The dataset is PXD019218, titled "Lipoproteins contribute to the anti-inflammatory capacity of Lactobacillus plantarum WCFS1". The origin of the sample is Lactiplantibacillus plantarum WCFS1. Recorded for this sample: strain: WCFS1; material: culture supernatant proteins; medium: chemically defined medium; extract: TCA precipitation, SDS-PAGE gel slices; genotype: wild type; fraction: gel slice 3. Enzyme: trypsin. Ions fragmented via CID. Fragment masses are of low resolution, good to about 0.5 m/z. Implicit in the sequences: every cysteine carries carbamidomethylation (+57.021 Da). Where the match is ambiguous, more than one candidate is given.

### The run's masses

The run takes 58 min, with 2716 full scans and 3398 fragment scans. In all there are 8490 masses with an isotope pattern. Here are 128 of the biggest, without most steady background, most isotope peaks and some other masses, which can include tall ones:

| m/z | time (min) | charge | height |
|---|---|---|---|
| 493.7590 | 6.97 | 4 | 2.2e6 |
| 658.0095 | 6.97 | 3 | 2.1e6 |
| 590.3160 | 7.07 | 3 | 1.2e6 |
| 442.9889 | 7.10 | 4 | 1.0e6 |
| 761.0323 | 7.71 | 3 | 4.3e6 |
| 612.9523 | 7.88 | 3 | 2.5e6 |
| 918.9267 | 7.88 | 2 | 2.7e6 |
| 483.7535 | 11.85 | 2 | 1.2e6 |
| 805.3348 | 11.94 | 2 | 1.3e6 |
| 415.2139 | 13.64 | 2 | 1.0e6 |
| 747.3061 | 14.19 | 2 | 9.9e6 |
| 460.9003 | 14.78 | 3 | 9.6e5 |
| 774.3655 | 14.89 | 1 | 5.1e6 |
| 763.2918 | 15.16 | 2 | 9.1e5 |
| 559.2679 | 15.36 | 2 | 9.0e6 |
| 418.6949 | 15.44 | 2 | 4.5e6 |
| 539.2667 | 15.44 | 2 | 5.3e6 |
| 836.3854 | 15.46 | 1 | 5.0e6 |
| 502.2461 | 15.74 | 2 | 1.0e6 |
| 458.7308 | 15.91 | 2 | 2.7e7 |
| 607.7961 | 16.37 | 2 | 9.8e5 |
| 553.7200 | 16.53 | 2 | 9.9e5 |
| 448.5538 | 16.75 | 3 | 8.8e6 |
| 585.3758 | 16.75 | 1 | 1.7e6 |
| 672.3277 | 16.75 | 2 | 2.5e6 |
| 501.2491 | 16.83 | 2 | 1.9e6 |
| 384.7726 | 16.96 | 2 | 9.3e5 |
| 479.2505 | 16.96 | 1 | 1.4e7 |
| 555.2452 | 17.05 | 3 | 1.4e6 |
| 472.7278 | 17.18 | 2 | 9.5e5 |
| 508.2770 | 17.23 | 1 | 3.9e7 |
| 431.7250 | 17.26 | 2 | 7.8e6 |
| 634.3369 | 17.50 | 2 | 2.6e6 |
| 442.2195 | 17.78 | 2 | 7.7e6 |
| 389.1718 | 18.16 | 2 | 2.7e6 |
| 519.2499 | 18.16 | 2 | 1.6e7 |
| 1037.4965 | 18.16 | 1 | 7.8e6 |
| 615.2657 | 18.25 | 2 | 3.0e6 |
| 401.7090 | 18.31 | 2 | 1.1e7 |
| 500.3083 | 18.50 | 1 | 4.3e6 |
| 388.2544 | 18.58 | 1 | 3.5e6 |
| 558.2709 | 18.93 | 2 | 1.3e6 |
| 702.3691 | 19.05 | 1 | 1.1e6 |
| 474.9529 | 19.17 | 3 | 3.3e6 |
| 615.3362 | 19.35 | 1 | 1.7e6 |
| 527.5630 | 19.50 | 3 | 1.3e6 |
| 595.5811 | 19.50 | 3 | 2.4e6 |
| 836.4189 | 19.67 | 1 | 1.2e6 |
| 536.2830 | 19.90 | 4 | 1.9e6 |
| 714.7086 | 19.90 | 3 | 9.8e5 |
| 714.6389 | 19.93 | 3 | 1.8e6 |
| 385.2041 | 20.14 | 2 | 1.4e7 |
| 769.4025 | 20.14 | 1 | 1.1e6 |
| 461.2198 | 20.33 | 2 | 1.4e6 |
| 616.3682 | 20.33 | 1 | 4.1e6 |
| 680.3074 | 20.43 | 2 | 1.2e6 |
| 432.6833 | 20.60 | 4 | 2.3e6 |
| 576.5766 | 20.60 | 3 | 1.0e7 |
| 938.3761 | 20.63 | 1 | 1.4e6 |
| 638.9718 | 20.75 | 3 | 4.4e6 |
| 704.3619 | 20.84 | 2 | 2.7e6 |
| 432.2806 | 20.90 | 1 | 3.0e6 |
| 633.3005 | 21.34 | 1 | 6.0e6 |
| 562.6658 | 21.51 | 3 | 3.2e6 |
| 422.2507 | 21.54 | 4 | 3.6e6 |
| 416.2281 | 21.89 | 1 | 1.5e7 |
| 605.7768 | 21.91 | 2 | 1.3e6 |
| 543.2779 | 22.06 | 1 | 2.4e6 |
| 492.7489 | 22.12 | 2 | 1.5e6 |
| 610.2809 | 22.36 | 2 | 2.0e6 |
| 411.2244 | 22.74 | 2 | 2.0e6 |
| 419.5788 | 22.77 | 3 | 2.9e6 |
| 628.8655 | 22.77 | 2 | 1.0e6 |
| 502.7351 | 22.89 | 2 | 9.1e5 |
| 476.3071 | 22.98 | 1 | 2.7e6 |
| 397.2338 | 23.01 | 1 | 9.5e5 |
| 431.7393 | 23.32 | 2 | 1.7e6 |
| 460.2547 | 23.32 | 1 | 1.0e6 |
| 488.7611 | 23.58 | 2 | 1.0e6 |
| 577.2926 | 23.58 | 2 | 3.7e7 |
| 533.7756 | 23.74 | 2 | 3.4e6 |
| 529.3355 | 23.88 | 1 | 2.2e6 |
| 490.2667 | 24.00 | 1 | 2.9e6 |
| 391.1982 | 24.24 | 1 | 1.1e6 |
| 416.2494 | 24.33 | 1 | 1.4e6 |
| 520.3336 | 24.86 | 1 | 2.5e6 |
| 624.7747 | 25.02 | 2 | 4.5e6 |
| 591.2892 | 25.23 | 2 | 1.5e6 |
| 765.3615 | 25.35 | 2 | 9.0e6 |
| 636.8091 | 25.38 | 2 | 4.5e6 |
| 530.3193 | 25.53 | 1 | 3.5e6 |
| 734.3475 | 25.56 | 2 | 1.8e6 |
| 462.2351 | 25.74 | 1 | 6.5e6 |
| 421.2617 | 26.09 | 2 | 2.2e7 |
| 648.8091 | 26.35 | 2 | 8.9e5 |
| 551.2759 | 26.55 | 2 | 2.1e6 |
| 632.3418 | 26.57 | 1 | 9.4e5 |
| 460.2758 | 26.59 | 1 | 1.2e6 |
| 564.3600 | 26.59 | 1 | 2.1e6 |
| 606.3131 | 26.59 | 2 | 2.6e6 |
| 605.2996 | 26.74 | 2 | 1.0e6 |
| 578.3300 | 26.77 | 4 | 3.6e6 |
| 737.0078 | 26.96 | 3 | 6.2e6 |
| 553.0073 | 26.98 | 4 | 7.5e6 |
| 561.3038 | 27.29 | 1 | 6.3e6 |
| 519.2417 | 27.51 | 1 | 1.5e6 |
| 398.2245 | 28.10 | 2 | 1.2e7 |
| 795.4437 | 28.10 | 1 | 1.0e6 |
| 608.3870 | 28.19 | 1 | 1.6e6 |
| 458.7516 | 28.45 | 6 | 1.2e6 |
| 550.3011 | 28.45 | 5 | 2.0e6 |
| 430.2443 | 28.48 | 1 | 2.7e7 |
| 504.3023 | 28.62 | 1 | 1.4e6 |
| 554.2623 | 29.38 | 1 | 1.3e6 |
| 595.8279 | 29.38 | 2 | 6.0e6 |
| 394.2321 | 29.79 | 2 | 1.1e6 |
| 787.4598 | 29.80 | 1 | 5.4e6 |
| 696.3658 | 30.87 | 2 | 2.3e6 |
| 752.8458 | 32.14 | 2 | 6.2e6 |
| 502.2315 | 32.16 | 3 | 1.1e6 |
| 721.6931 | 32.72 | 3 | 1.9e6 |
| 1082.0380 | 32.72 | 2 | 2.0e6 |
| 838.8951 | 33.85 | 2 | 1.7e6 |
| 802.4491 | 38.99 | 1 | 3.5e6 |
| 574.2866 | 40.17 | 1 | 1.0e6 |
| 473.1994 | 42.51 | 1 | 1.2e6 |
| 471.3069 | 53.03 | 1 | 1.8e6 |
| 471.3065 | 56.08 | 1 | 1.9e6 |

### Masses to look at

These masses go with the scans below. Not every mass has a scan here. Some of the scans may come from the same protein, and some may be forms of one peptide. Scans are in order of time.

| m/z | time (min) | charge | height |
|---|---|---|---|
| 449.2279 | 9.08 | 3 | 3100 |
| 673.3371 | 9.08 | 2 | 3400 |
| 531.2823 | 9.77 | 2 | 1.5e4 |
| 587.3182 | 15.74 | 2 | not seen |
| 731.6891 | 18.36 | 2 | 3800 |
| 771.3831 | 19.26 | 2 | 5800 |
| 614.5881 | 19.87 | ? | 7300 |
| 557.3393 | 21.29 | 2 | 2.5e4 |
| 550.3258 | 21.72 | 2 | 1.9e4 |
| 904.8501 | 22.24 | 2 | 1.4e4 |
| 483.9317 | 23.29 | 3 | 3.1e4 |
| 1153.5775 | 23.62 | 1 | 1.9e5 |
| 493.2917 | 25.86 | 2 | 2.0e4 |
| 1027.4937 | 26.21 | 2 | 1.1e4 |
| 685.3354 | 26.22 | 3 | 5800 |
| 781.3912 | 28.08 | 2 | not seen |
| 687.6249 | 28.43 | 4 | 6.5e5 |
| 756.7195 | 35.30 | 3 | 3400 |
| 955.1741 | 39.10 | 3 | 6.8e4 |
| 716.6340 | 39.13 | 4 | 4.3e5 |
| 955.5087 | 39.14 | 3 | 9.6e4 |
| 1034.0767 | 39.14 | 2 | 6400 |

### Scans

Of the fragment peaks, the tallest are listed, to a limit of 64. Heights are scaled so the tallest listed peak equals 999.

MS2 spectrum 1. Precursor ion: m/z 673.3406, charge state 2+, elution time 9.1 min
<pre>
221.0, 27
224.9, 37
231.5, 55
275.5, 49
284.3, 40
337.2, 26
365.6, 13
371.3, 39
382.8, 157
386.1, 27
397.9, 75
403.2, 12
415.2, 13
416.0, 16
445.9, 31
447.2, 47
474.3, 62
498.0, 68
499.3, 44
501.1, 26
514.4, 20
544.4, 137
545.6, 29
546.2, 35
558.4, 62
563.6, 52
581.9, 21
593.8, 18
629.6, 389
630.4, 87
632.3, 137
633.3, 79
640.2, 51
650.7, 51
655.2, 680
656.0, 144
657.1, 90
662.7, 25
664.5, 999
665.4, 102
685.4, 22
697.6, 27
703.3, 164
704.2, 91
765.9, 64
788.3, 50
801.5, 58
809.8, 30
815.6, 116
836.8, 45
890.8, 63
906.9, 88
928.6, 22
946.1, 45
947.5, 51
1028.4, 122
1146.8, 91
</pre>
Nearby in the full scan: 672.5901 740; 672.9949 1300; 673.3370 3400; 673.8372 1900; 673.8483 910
Ions assigned:
- y3, 403.2
- y4, 474.3
- y6, 632.3
- y7, 703.3
- y11, 1146.8
- b8, 801.5
- y7-H2O, 685.4
- y9-H2O, 928.6
- y10-NH3, 1028.4
- b3-NH3, 284.3
- precursor-H2O++, 664.5
- y7 M+1, 704.2
Peptide: QATVDQASAAQQK, secure, 99%

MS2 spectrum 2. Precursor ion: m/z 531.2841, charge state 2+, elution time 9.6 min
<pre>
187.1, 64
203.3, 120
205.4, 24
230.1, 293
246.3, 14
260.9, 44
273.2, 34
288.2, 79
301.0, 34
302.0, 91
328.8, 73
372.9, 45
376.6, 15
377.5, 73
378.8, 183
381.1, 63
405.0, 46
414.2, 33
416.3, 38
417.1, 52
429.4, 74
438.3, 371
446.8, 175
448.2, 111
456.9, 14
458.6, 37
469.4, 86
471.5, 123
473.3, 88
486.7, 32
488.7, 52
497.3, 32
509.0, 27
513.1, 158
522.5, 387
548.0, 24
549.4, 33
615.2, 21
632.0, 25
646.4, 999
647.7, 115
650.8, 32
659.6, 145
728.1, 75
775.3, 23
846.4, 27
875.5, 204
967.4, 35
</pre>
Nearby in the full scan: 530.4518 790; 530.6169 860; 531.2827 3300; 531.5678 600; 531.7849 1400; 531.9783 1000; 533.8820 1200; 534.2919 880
Ions assigned:
- y4, 448.2
- y5, 549.4
- y6, 646.4
- y8, 875.5
- y8++, 438.3
- b2, 187.1
- b3, 288.2
- b4, 416.3
- b5, 513.1
- y7-H2O++, 378.8
- precursor-H2O++, 522.5
Peptide: SVTQPTATTR, secure, 99%

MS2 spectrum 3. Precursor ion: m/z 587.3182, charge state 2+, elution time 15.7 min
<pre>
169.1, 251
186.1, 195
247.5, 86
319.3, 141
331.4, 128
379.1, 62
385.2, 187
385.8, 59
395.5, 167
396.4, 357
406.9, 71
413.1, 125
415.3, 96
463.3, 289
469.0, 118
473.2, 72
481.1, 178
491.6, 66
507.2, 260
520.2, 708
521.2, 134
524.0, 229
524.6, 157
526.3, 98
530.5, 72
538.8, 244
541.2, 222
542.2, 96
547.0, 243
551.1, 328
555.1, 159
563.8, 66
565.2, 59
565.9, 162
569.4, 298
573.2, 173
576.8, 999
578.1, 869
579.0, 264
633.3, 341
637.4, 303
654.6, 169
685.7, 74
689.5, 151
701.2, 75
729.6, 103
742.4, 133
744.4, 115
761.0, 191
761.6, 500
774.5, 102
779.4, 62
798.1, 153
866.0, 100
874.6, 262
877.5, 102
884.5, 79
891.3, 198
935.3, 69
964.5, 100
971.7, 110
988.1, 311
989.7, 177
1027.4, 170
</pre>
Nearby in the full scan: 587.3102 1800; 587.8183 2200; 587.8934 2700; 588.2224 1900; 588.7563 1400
Ions assigned:
- y3, 319.3
- y5, 463.3
- y6, 520.2
- y7, 633.3
- y8, 761.6
- y9, 874.6
- b2, 186.1
- b4, 413.1
- b5, 541.2
- b11, 1027.4
- y8-NH3, 744.4
- b2-NH3, 169.1
- a4, 385.2
- precursor-H2O++, 578.1
- y6 M+1, 521.2
- b5 M+1, 542.2
Peptide: GQNLQIGGSATK, secure, 99%

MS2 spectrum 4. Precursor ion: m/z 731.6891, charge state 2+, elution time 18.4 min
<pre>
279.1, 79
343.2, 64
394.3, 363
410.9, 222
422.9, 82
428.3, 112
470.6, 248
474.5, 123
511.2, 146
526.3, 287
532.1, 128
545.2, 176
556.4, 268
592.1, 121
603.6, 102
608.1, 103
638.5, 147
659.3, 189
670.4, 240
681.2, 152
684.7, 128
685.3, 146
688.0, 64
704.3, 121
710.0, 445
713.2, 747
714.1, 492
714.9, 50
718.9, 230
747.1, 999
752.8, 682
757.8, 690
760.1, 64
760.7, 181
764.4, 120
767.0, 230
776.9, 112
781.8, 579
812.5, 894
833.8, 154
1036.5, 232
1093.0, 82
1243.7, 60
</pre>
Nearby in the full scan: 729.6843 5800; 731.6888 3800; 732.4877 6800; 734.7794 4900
Ions assigned: none
Peptide: unknown

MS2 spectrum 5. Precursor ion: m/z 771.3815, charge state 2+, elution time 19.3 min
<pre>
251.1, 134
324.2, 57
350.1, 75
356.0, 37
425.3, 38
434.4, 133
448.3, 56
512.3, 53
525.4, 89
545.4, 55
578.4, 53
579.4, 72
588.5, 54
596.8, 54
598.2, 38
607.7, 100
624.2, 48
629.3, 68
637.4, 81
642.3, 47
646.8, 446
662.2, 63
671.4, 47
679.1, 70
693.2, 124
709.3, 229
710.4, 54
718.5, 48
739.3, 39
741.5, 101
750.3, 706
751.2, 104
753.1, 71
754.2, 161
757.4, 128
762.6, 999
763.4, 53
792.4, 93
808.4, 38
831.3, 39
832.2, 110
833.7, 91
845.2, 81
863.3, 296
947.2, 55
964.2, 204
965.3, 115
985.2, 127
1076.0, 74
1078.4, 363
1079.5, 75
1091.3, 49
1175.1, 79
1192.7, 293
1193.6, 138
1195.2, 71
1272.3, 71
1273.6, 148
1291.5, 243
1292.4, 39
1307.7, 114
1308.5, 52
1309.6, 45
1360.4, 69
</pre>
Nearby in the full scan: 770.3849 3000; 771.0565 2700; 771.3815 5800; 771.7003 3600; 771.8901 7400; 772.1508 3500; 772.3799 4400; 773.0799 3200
Ions assigned:
- y4, 434.4
- y7, 693.2
- y8, 750.3
- y9, 863.3
- y11, 1078.4
- y12, 1192.7
- y12++, 596.8
- b2, 251.1
- b3, 350.1
- b6, 679.1
- b7, 792.4
- y9-H2O, 845.2
- y13-H2O, 1273.6
- y13-H2O++, 637.4
- b6-NH3, 662.2
- b8-H2O, 831.3
- b8-NH3, 832.2
- b11-NH3, 1091.3
- b9 or y10, 964.2
- y13 or b13-NH3, 1291.5
- precursor-H2O++, 762.6
- y8 M+1, 751.2
- y11 M+1, 1079.5
- y12 M+1, 1193.6
Peptide: SYVNNTLGN[Deamidated]GSTVSK, favoured, 75% or anything else, outside chance, 25%

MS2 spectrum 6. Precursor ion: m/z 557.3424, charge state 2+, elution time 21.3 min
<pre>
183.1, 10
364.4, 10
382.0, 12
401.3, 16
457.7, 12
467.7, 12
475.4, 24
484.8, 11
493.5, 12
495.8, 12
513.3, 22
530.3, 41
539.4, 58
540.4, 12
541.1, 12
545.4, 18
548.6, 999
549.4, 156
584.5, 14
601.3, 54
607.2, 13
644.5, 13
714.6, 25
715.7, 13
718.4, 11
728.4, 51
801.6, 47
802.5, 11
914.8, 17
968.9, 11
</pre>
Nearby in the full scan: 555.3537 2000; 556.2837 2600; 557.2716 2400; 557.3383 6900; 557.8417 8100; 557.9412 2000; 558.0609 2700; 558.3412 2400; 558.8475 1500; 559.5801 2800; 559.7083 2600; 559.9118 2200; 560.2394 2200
Ions assigned:
- y4, 530.3
- y5, 601.3
- y6, 714.6
- y7, 801.6
- b5, 513.3
- b9-H2O++, 475.4
- precursor-H2O++, 548.6
- y6 M+1, 715.7
- y7 M+1, 802.5
Peptide: QALSLAINRK, secure, 99%

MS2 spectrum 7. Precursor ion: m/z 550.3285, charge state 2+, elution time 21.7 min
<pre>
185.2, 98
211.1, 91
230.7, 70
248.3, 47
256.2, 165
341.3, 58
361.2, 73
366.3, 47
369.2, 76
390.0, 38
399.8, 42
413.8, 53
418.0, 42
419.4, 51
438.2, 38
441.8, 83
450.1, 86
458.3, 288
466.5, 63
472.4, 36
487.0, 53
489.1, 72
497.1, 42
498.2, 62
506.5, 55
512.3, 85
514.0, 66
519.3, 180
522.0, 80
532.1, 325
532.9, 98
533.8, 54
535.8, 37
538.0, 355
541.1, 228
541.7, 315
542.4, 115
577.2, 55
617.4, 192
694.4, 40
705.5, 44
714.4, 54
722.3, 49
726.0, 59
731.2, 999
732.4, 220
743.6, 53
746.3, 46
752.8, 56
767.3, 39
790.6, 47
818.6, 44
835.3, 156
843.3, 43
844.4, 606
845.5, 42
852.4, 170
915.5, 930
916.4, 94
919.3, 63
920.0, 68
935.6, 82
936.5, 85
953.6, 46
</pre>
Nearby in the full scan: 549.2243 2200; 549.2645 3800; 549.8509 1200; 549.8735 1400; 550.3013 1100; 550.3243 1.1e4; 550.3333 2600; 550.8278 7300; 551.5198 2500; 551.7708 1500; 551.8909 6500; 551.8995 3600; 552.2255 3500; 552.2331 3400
Ions assigned:
- y3, 361.2
- y5, 617.4
- y6, 731.2
- y7, 844.4
- y8, 915.5
- y8++, 458.3
- b2, 185.2
- b3, 256.2
- b4, 369.2
- b8, 852.4
- b9, 953.6
- y6-NH3, 714.4
- b7-NH3, 722.3
- b9-H2O, 935.6
- b9-NH3, 936.5
- a4, 341.3
- precursor-H2O++, 541.7
- y6 M+1, 732.4
- y7 M+1, 845.5
- y8 M+1, 916.4
Peptide: LAALNQQLTK, secure, 99%

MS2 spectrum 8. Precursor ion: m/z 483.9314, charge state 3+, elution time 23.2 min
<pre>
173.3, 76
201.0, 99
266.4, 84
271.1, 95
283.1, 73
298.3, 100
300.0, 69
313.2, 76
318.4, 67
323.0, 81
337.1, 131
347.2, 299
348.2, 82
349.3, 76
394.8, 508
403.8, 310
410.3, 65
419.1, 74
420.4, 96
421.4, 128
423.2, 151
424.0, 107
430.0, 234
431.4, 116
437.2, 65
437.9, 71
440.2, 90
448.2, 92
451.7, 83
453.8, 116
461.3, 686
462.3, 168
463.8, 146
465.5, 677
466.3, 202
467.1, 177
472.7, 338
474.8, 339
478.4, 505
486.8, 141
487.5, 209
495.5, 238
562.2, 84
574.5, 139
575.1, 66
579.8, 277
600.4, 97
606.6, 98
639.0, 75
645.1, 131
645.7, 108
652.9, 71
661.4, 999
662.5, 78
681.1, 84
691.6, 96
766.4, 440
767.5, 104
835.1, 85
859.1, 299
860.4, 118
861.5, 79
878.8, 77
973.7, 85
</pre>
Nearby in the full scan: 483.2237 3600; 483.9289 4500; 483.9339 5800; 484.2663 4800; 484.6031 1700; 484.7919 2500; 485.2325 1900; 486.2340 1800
Ions assigned:
- y3, 347.2
- y4, 461.3
- y5, 574.5
- y10++, 579.8
- y11++, 661.4
- b3, 448.2
- b8++, 495.5
- a3, 420.4
- precursor-H2O+++, 478.4
- y4 M+1, 462.3
Peptide: KYRIEDALNATR, favoured, 80% or anything else, outside chance, 20%

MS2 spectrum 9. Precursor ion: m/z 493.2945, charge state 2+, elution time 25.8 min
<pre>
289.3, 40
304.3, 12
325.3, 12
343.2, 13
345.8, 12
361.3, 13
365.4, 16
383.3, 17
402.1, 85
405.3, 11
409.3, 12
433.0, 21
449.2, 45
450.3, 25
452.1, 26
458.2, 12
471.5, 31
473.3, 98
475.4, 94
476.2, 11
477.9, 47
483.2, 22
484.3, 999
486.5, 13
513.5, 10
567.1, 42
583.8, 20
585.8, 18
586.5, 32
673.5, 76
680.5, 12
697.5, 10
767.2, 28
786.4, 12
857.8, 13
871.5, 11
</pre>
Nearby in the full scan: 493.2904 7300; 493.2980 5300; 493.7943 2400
Relative to scan 6, this peptide measures about 128.10 Da lighter. Shifted by that mass: scan 6's y4 to 402.1 (y3 here), y5 to 473.3 (y4 here), y6 to 586.5 (y5 here), y7 to 673.5 (y6 here).
Ions assigned:
- y2, 289.3
- y3, 402.1
- y4, 473.3
- y5, 586.5
- y6, 673.5
- precursor-H2O++, 484.3
Peptide: QALSLAINR, secure, 99%

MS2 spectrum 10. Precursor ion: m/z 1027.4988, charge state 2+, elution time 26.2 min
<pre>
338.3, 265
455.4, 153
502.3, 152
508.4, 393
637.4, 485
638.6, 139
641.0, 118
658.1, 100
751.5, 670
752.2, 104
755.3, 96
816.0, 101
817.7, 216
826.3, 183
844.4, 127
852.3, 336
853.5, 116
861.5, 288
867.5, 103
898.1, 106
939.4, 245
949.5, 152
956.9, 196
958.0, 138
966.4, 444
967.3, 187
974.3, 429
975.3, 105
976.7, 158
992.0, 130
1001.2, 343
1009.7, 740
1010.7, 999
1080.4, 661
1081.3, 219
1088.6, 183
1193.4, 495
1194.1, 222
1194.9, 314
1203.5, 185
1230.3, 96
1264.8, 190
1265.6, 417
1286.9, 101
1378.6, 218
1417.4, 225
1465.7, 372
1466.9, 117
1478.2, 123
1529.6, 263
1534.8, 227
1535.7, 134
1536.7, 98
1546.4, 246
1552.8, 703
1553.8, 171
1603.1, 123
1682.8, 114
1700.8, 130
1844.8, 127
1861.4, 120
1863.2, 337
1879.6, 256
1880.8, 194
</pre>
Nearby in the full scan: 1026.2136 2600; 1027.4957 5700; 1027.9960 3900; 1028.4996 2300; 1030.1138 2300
Ions assigned:
- y2, 338.3
- y4, 508.4
- y5, 637.4
- y6, 751.5
- y7, 852.3
- y8, 966.4
- y9, 1080.4
- y10, 1193.4
- y11, 1264.8
- y12, 1378.6
- y13, 1465.7
- y14, 1552.8
- y15++, 826.3
- b5, 502.3
- b9, 861.5
- b10, 974.3
- b11, 1088.6
- b18, 1879.6
- y8-NH3, 949.5
- b7-H2O, 658.1
- b9-NH3, 844.4
- b15-NH3, 1529.6
- y5 M+1, 638.6
- y7 M+1, 853.5
- y8 M+1, 967.3
- b10 M+1, 975.3
- y9 M+1, 1081.3
- y14 M+1, 1553.8
Peptide: STDVVSSNALNNTNEGLYR, secure, 99%

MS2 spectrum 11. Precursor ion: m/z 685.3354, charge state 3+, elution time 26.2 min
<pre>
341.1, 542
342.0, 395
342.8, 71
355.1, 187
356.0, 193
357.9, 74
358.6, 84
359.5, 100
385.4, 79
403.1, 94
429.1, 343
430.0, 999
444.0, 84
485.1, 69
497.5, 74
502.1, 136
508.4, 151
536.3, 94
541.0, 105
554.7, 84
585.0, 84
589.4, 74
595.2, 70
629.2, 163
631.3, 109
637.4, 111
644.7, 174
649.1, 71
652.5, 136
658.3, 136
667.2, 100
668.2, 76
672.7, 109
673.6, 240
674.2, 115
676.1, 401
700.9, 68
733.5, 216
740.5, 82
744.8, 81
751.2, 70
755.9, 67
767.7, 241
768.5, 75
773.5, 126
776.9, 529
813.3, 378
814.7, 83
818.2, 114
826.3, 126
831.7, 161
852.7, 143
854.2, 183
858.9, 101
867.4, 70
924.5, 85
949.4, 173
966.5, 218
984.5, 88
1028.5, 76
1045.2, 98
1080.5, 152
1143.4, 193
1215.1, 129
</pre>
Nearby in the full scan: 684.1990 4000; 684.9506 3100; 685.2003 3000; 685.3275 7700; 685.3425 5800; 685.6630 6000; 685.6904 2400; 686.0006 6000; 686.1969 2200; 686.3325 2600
Same neutral mass as scan 10, at another charge and at about the same time. The peaks in common include that scan's b5, y4, y5, y6, y7, y8, y9 and y15++.
Ions assigned:
- y4, 508.4
- y5, 637.4
- y6, 751.2
- y7, 852.7
- y8, 966.5
- y9, 1080.5
- y9++, 541.0
- y13++, 733.5
- y14++, 776.9
- y15++, 826.3
- b4, 403.1
- b5, 502.1
- b6, 589.4
- b7, 676.1
- b13++, 652.5
- b17++, 858.9
- y8-NH3, 949.4
- b7-H2O, 658.3
Peptide: STDVVSSNALNNTNEGLYR, secure, 99%

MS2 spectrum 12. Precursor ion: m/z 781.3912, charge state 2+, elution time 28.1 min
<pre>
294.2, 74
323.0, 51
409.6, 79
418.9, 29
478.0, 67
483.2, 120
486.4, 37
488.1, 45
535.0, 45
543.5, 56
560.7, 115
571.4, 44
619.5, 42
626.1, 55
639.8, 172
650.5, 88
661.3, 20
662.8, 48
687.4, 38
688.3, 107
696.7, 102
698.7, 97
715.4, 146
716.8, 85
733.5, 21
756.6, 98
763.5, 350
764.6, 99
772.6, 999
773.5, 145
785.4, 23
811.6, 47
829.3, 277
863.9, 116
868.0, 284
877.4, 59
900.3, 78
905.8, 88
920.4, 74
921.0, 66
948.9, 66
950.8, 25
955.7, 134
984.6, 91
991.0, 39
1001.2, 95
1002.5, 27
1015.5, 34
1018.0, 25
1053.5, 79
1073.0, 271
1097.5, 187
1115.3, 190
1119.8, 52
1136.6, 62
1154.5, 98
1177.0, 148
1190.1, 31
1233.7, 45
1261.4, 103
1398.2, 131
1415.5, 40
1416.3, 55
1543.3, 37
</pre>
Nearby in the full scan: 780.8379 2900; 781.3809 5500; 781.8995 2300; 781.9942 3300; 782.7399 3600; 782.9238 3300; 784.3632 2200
Ions assigned:
- y2, 294.2
- y4, 571.4
- y7, 829.3
- y8, 900.3
- y9, 1001.2
- y10, 1115.3
- y11++, 639.8
- y12++, 696.7
- b7, 733.5
- b9, 877.4
- b11, 1154.5
- b13, 1415.5
- y10-H2O, 1097.5
- y11-NH3, 1261.4
- b7-H2O, 715.4
- b11-H2O, 1136.6
- precursor-H2O++, 772.6
Peptide: GIIYNTAGSNYNFK, secure, 99%

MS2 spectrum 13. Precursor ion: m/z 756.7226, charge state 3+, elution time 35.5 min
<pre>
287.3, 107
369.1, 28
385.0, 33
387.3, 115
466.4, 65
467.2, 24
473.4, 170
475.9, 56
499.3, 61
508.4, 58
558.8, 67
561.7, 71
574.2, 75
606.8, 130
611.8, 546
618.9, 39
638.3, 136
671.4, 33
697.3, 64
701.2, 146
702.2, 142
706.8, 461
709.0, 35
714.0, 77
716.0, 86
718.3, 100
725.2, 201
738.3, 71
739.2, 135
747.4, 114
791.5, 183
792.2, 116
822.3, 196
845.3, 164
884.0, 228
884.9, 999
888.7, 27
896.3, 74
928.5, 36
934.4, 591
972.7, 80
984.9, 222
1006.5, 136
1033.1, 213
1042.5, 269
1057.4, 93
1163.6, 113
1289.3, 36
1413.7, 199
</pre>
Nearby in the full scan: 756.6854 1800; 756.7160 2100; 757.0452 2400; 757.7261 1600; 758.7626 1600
Ions assigned:
- y11++, 606.8
- y13++, 706.8
- y16++, 884.9
- y17++, 934.4
- y18++, 984.9
- y19++, 1042.5
- b9, 928.5
- b14++, 739.2
- y13-H2O++, 697.3
- y19-H2O++, 1033.1
- b4-NH3, 385.0
- y7 or y15++, 791.5
Peptide: ANDTVWGLAQQHGVSVQ[Deamidated]SIEK, uncertain, 45% or ANDTVWGLAQQHGVSVQSIEK picked at isotope +1, outside chance, 10% or ANDTVWGLAQ[Deamidated]QHGVSVQSIEK, outside chance, 5% or anything else, uncertain, 40%

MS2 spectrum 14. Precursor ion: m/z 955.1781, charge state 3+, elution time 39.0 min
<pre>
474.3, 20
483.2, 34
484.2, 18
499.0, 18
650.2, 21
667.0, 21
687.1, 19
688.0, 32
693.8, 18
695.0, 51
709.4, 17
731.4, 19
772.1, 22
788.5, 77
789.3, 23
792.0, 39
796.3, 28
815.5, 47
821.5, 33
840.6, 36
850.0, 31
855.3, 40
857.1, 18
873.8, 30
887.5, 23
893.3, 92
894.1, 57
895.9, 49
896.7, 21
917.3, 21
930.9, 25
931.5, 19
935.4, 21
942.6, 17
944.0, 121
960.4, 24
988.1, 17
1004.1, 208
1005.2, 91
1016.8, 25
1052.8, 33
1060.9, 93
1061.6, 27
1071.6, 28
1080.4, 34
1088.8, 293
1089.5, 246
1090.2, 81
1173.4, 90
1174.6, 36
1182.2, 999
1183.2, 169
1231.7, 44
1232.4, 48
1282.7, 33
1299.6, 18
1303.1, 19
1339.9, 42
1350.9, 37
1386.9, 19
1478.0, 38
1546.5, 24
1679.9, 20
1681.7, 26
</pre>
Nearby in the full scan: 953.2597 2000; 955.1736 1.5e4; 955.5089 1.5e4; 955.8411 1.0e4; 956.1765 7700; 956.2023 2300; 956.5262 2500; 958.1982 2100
Ions assigned:
- y14++, 772.1
- y15, 1679.9
- y18++, 1004.1
- y20++, 1088.8
- y21++, 1182.2
- y22++, 1231.7
- y24++, 1339.9
- b17++, 896.7
- b5-H2O, 483.2
- y19++ or b20++, 1060.9
- y21-H2O++ or b22-NH3++, 1173.4
Peptide: ANDTVWGLAQQHGVSVQSIEKLNQIK, secure, 99%

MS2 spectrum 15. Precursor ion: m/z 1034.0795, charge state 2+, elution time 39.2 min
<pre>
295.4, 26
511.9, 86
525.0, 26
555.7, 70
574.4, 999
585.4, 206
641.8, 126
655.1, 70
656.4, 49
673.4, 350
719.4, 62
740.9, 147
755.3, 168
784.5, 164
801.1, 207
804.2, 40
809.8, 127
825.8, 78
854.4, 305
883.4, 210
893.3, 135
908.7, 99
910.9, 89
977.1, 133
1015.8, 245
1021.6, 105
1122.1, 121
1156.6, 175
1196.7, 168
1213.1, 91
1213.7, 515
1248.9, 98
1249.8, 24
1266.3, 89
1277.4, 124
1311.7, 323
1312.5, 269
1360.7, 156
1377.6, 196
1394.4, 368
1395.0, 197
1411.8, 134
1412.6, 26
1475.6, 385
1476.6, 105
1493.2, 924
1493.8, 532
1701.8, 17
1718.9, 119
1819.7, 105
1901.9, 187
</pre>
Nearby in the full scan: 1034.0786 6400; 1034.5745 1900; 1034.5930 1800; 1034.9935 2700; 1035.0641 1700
Ions assigned:
- y6, 574.4
- y7, 673.4
- y11, 1156.6
- y12, 1213.7
- y14, 1411.8
- b8, 755.3
- b9, 854.4
- b15, 1493.8
- b18, 1718.9
- y7-H2O, 655.1
- y8-NH3, 784.5
- y12-NH3, 1196.7
- b10-H2O, 893.3
- b11-H2O, 1021.6
- b14-NH3, 1377.6
- b18-NH3, 1701.8
- a10, 883.4
- y14 M+1, 1412.6
Peptide: GLSGDLIVVGQNIQVPGATTK, probable, 90%

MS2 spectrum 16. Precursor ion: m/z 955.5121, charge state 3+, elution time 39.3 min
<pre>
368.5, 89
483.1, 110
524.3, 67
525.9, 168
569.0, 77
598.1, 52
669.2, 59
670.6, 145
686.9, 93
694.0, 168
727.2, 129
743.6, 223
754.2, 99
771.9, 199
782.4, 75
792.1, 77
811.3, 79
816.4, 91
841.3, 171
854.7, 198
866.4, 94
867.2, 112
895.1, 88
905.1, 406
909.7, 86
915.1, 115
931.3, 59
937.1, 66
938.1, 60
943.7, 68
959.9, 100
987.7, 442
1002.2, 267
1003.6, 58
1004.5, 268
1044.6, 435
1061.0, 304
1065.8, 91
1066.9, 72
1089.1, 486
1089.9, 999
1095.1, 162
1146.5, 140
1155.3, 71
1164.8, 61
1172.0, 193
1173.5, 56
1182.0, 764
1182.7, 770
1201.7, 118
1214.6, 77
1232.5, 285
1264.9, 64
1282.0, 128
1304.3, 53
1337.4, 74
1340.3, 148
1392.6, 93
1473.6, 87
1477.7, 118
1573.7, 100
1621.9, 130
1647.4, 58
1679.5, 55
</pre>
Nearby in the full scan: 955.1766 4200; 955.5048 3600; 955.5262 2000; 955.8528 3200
Ions assigned:
- y12++, 694.0
- y14++, 771.9
- y18++, 1004.5
- y20++, 1089.1
- y23++, 1282.0
- b14, 1477.7
- b5-H2O, 483.1
- b6-H2O, 669.2
- b19-H2O++, 987.7
- y6 or y13++, 743.6
- b20++ or y19++, 1061.0
- b22++ or y21++, 1182.0
Peptide: ANDTVWGLAQQHGVSVQSIEKLNQIK picked at isotope +1, uncertain, 40% or ANDTVWGLAQQHGVSVQ[Deamidated]SIEKLNQIK, outside chance, 30% or ANDTVWGLAQQ[Deamidated]HGVSVQSIEKLNQIK, outside chance, 10% or anything else, outside chance, 20%

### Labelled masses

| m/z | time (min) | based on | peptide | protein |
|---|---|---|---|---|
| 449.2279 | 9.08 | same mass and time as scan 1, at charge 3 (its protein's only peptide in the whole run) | QATVDQASAAQQK | Cell surface protein, LPXTG-motif cell wall anchor (F9UMC2) (rests on one peptide) |
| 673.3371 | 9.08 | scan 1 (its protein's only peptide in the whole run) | QATVDQASAAQQK | Cell surface protein, LPXTG-motif cell wall anchor (F9UMC2) (rests on one peptide) |
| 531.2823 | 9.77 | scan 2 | SVTQPTATTR | Lipoprotein (F9UPF5) |
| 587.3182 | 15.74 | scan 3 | GQNLQIGGSATK | Extracellular protein, NlpC/P60 family,gamma-D-glutamate-meso-diaminopimelate muropeptidase (F9UQA0) |
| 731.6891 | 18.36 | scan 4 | unknown | - |
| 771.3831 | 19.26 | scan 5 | SYVNNTLGN[Deamidated]GSTVSK (uncertain) | oppA, if the peptide is right |
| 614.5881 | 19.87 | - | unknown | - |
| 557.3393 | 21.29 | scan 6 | QALSLAINRK | oppA |
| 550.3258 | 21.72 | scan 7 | LAALNQQLTK | Lipoprotein (F9UPF5) |
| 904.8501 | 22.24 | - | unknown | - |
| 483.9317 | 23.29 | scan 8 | KYRIEDALNATR (uncertain) | groEL, if the peptide is right |
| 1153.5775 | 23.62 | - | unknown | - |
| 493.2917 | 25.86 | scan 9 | QALSLAINR | oppA |
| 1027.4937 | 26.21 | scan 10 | STDVVSSNALNNTNEGLYR | oppA |
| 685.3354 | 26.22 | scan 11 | STDVVSSNALNNTNEGLYR | oppA |
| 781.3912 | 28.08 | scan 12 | GIIYNTAGSNYNFK | oppA |
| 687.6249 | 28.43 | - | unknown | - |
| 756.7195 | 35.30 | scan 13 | ANDTVWGLAQQHGVSVQ[Deamidated]SIEK (only a guess) | Extracellular protein, NlpC/P60 family,gamma-D-glutamate-meso-diaminopimelate muropeptidase (F9UQA0), if the peptide is right |
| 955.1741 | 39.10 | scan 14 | ANDTVWGLAQQHGVSVQSIEKLNQIK | Extracellular protein, NlpC/P60 family,gamma-D-glutamate-meso-diaminopimelate muropeptidase (F9UQA0) |
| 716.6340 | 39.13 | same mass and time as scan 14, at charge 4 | ANDTVWGLAQQHGVSVQSIEKLNQIK | Extracellular protein, NlpC/P60 family,gamma-D-glutamate-meso-diaminopimelate muropeptidase (F9UQA0) |
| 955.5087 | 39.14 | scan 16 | ANDTVWGLAQQHGVSVQSIEKLNQIK picked at isotope +1 (only a guess) | Extracellular protein, NlpC/P60 family,gamma-D-glutamate-meso-diaminopimelate muropeptidase (F9UQA0), if the peptide is right |
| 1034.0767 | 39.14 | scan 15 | GLSGDLIVVGQNIQVPGATTK | Extracellular protein, NlpC/P60 family,gamma-D-glutamate-meso-diaminopimelate muropeptidase (F9UQA0) |

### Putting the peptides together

- Scans 2 and 7: 2 peptides of Lipoprotein (lp_1812, F9UPF5). These scans cover residues 79-98 of its 294 residues.
- Scans 3, 14 and 15: 3 peptides of Extracellular protein, NlpC/P60 family,gamma-D-glutamate-meso-diaminopimelate muropeptidase (lp_2162, F9UQA0). These scans cover residues 37-62, 74-85 and 129-149 of its 496 residues. Scans 13 and 16 may belong here too.
- Scans 6, 9, 10, 11 and 12: 4 peptides of Oligopeptide ABC transporter, substrate binding protein (oppA, F9UN51). These scans cover residues 52-70, 315-324 and 529-542 of its 547 residues. Scan 5 may belong here too.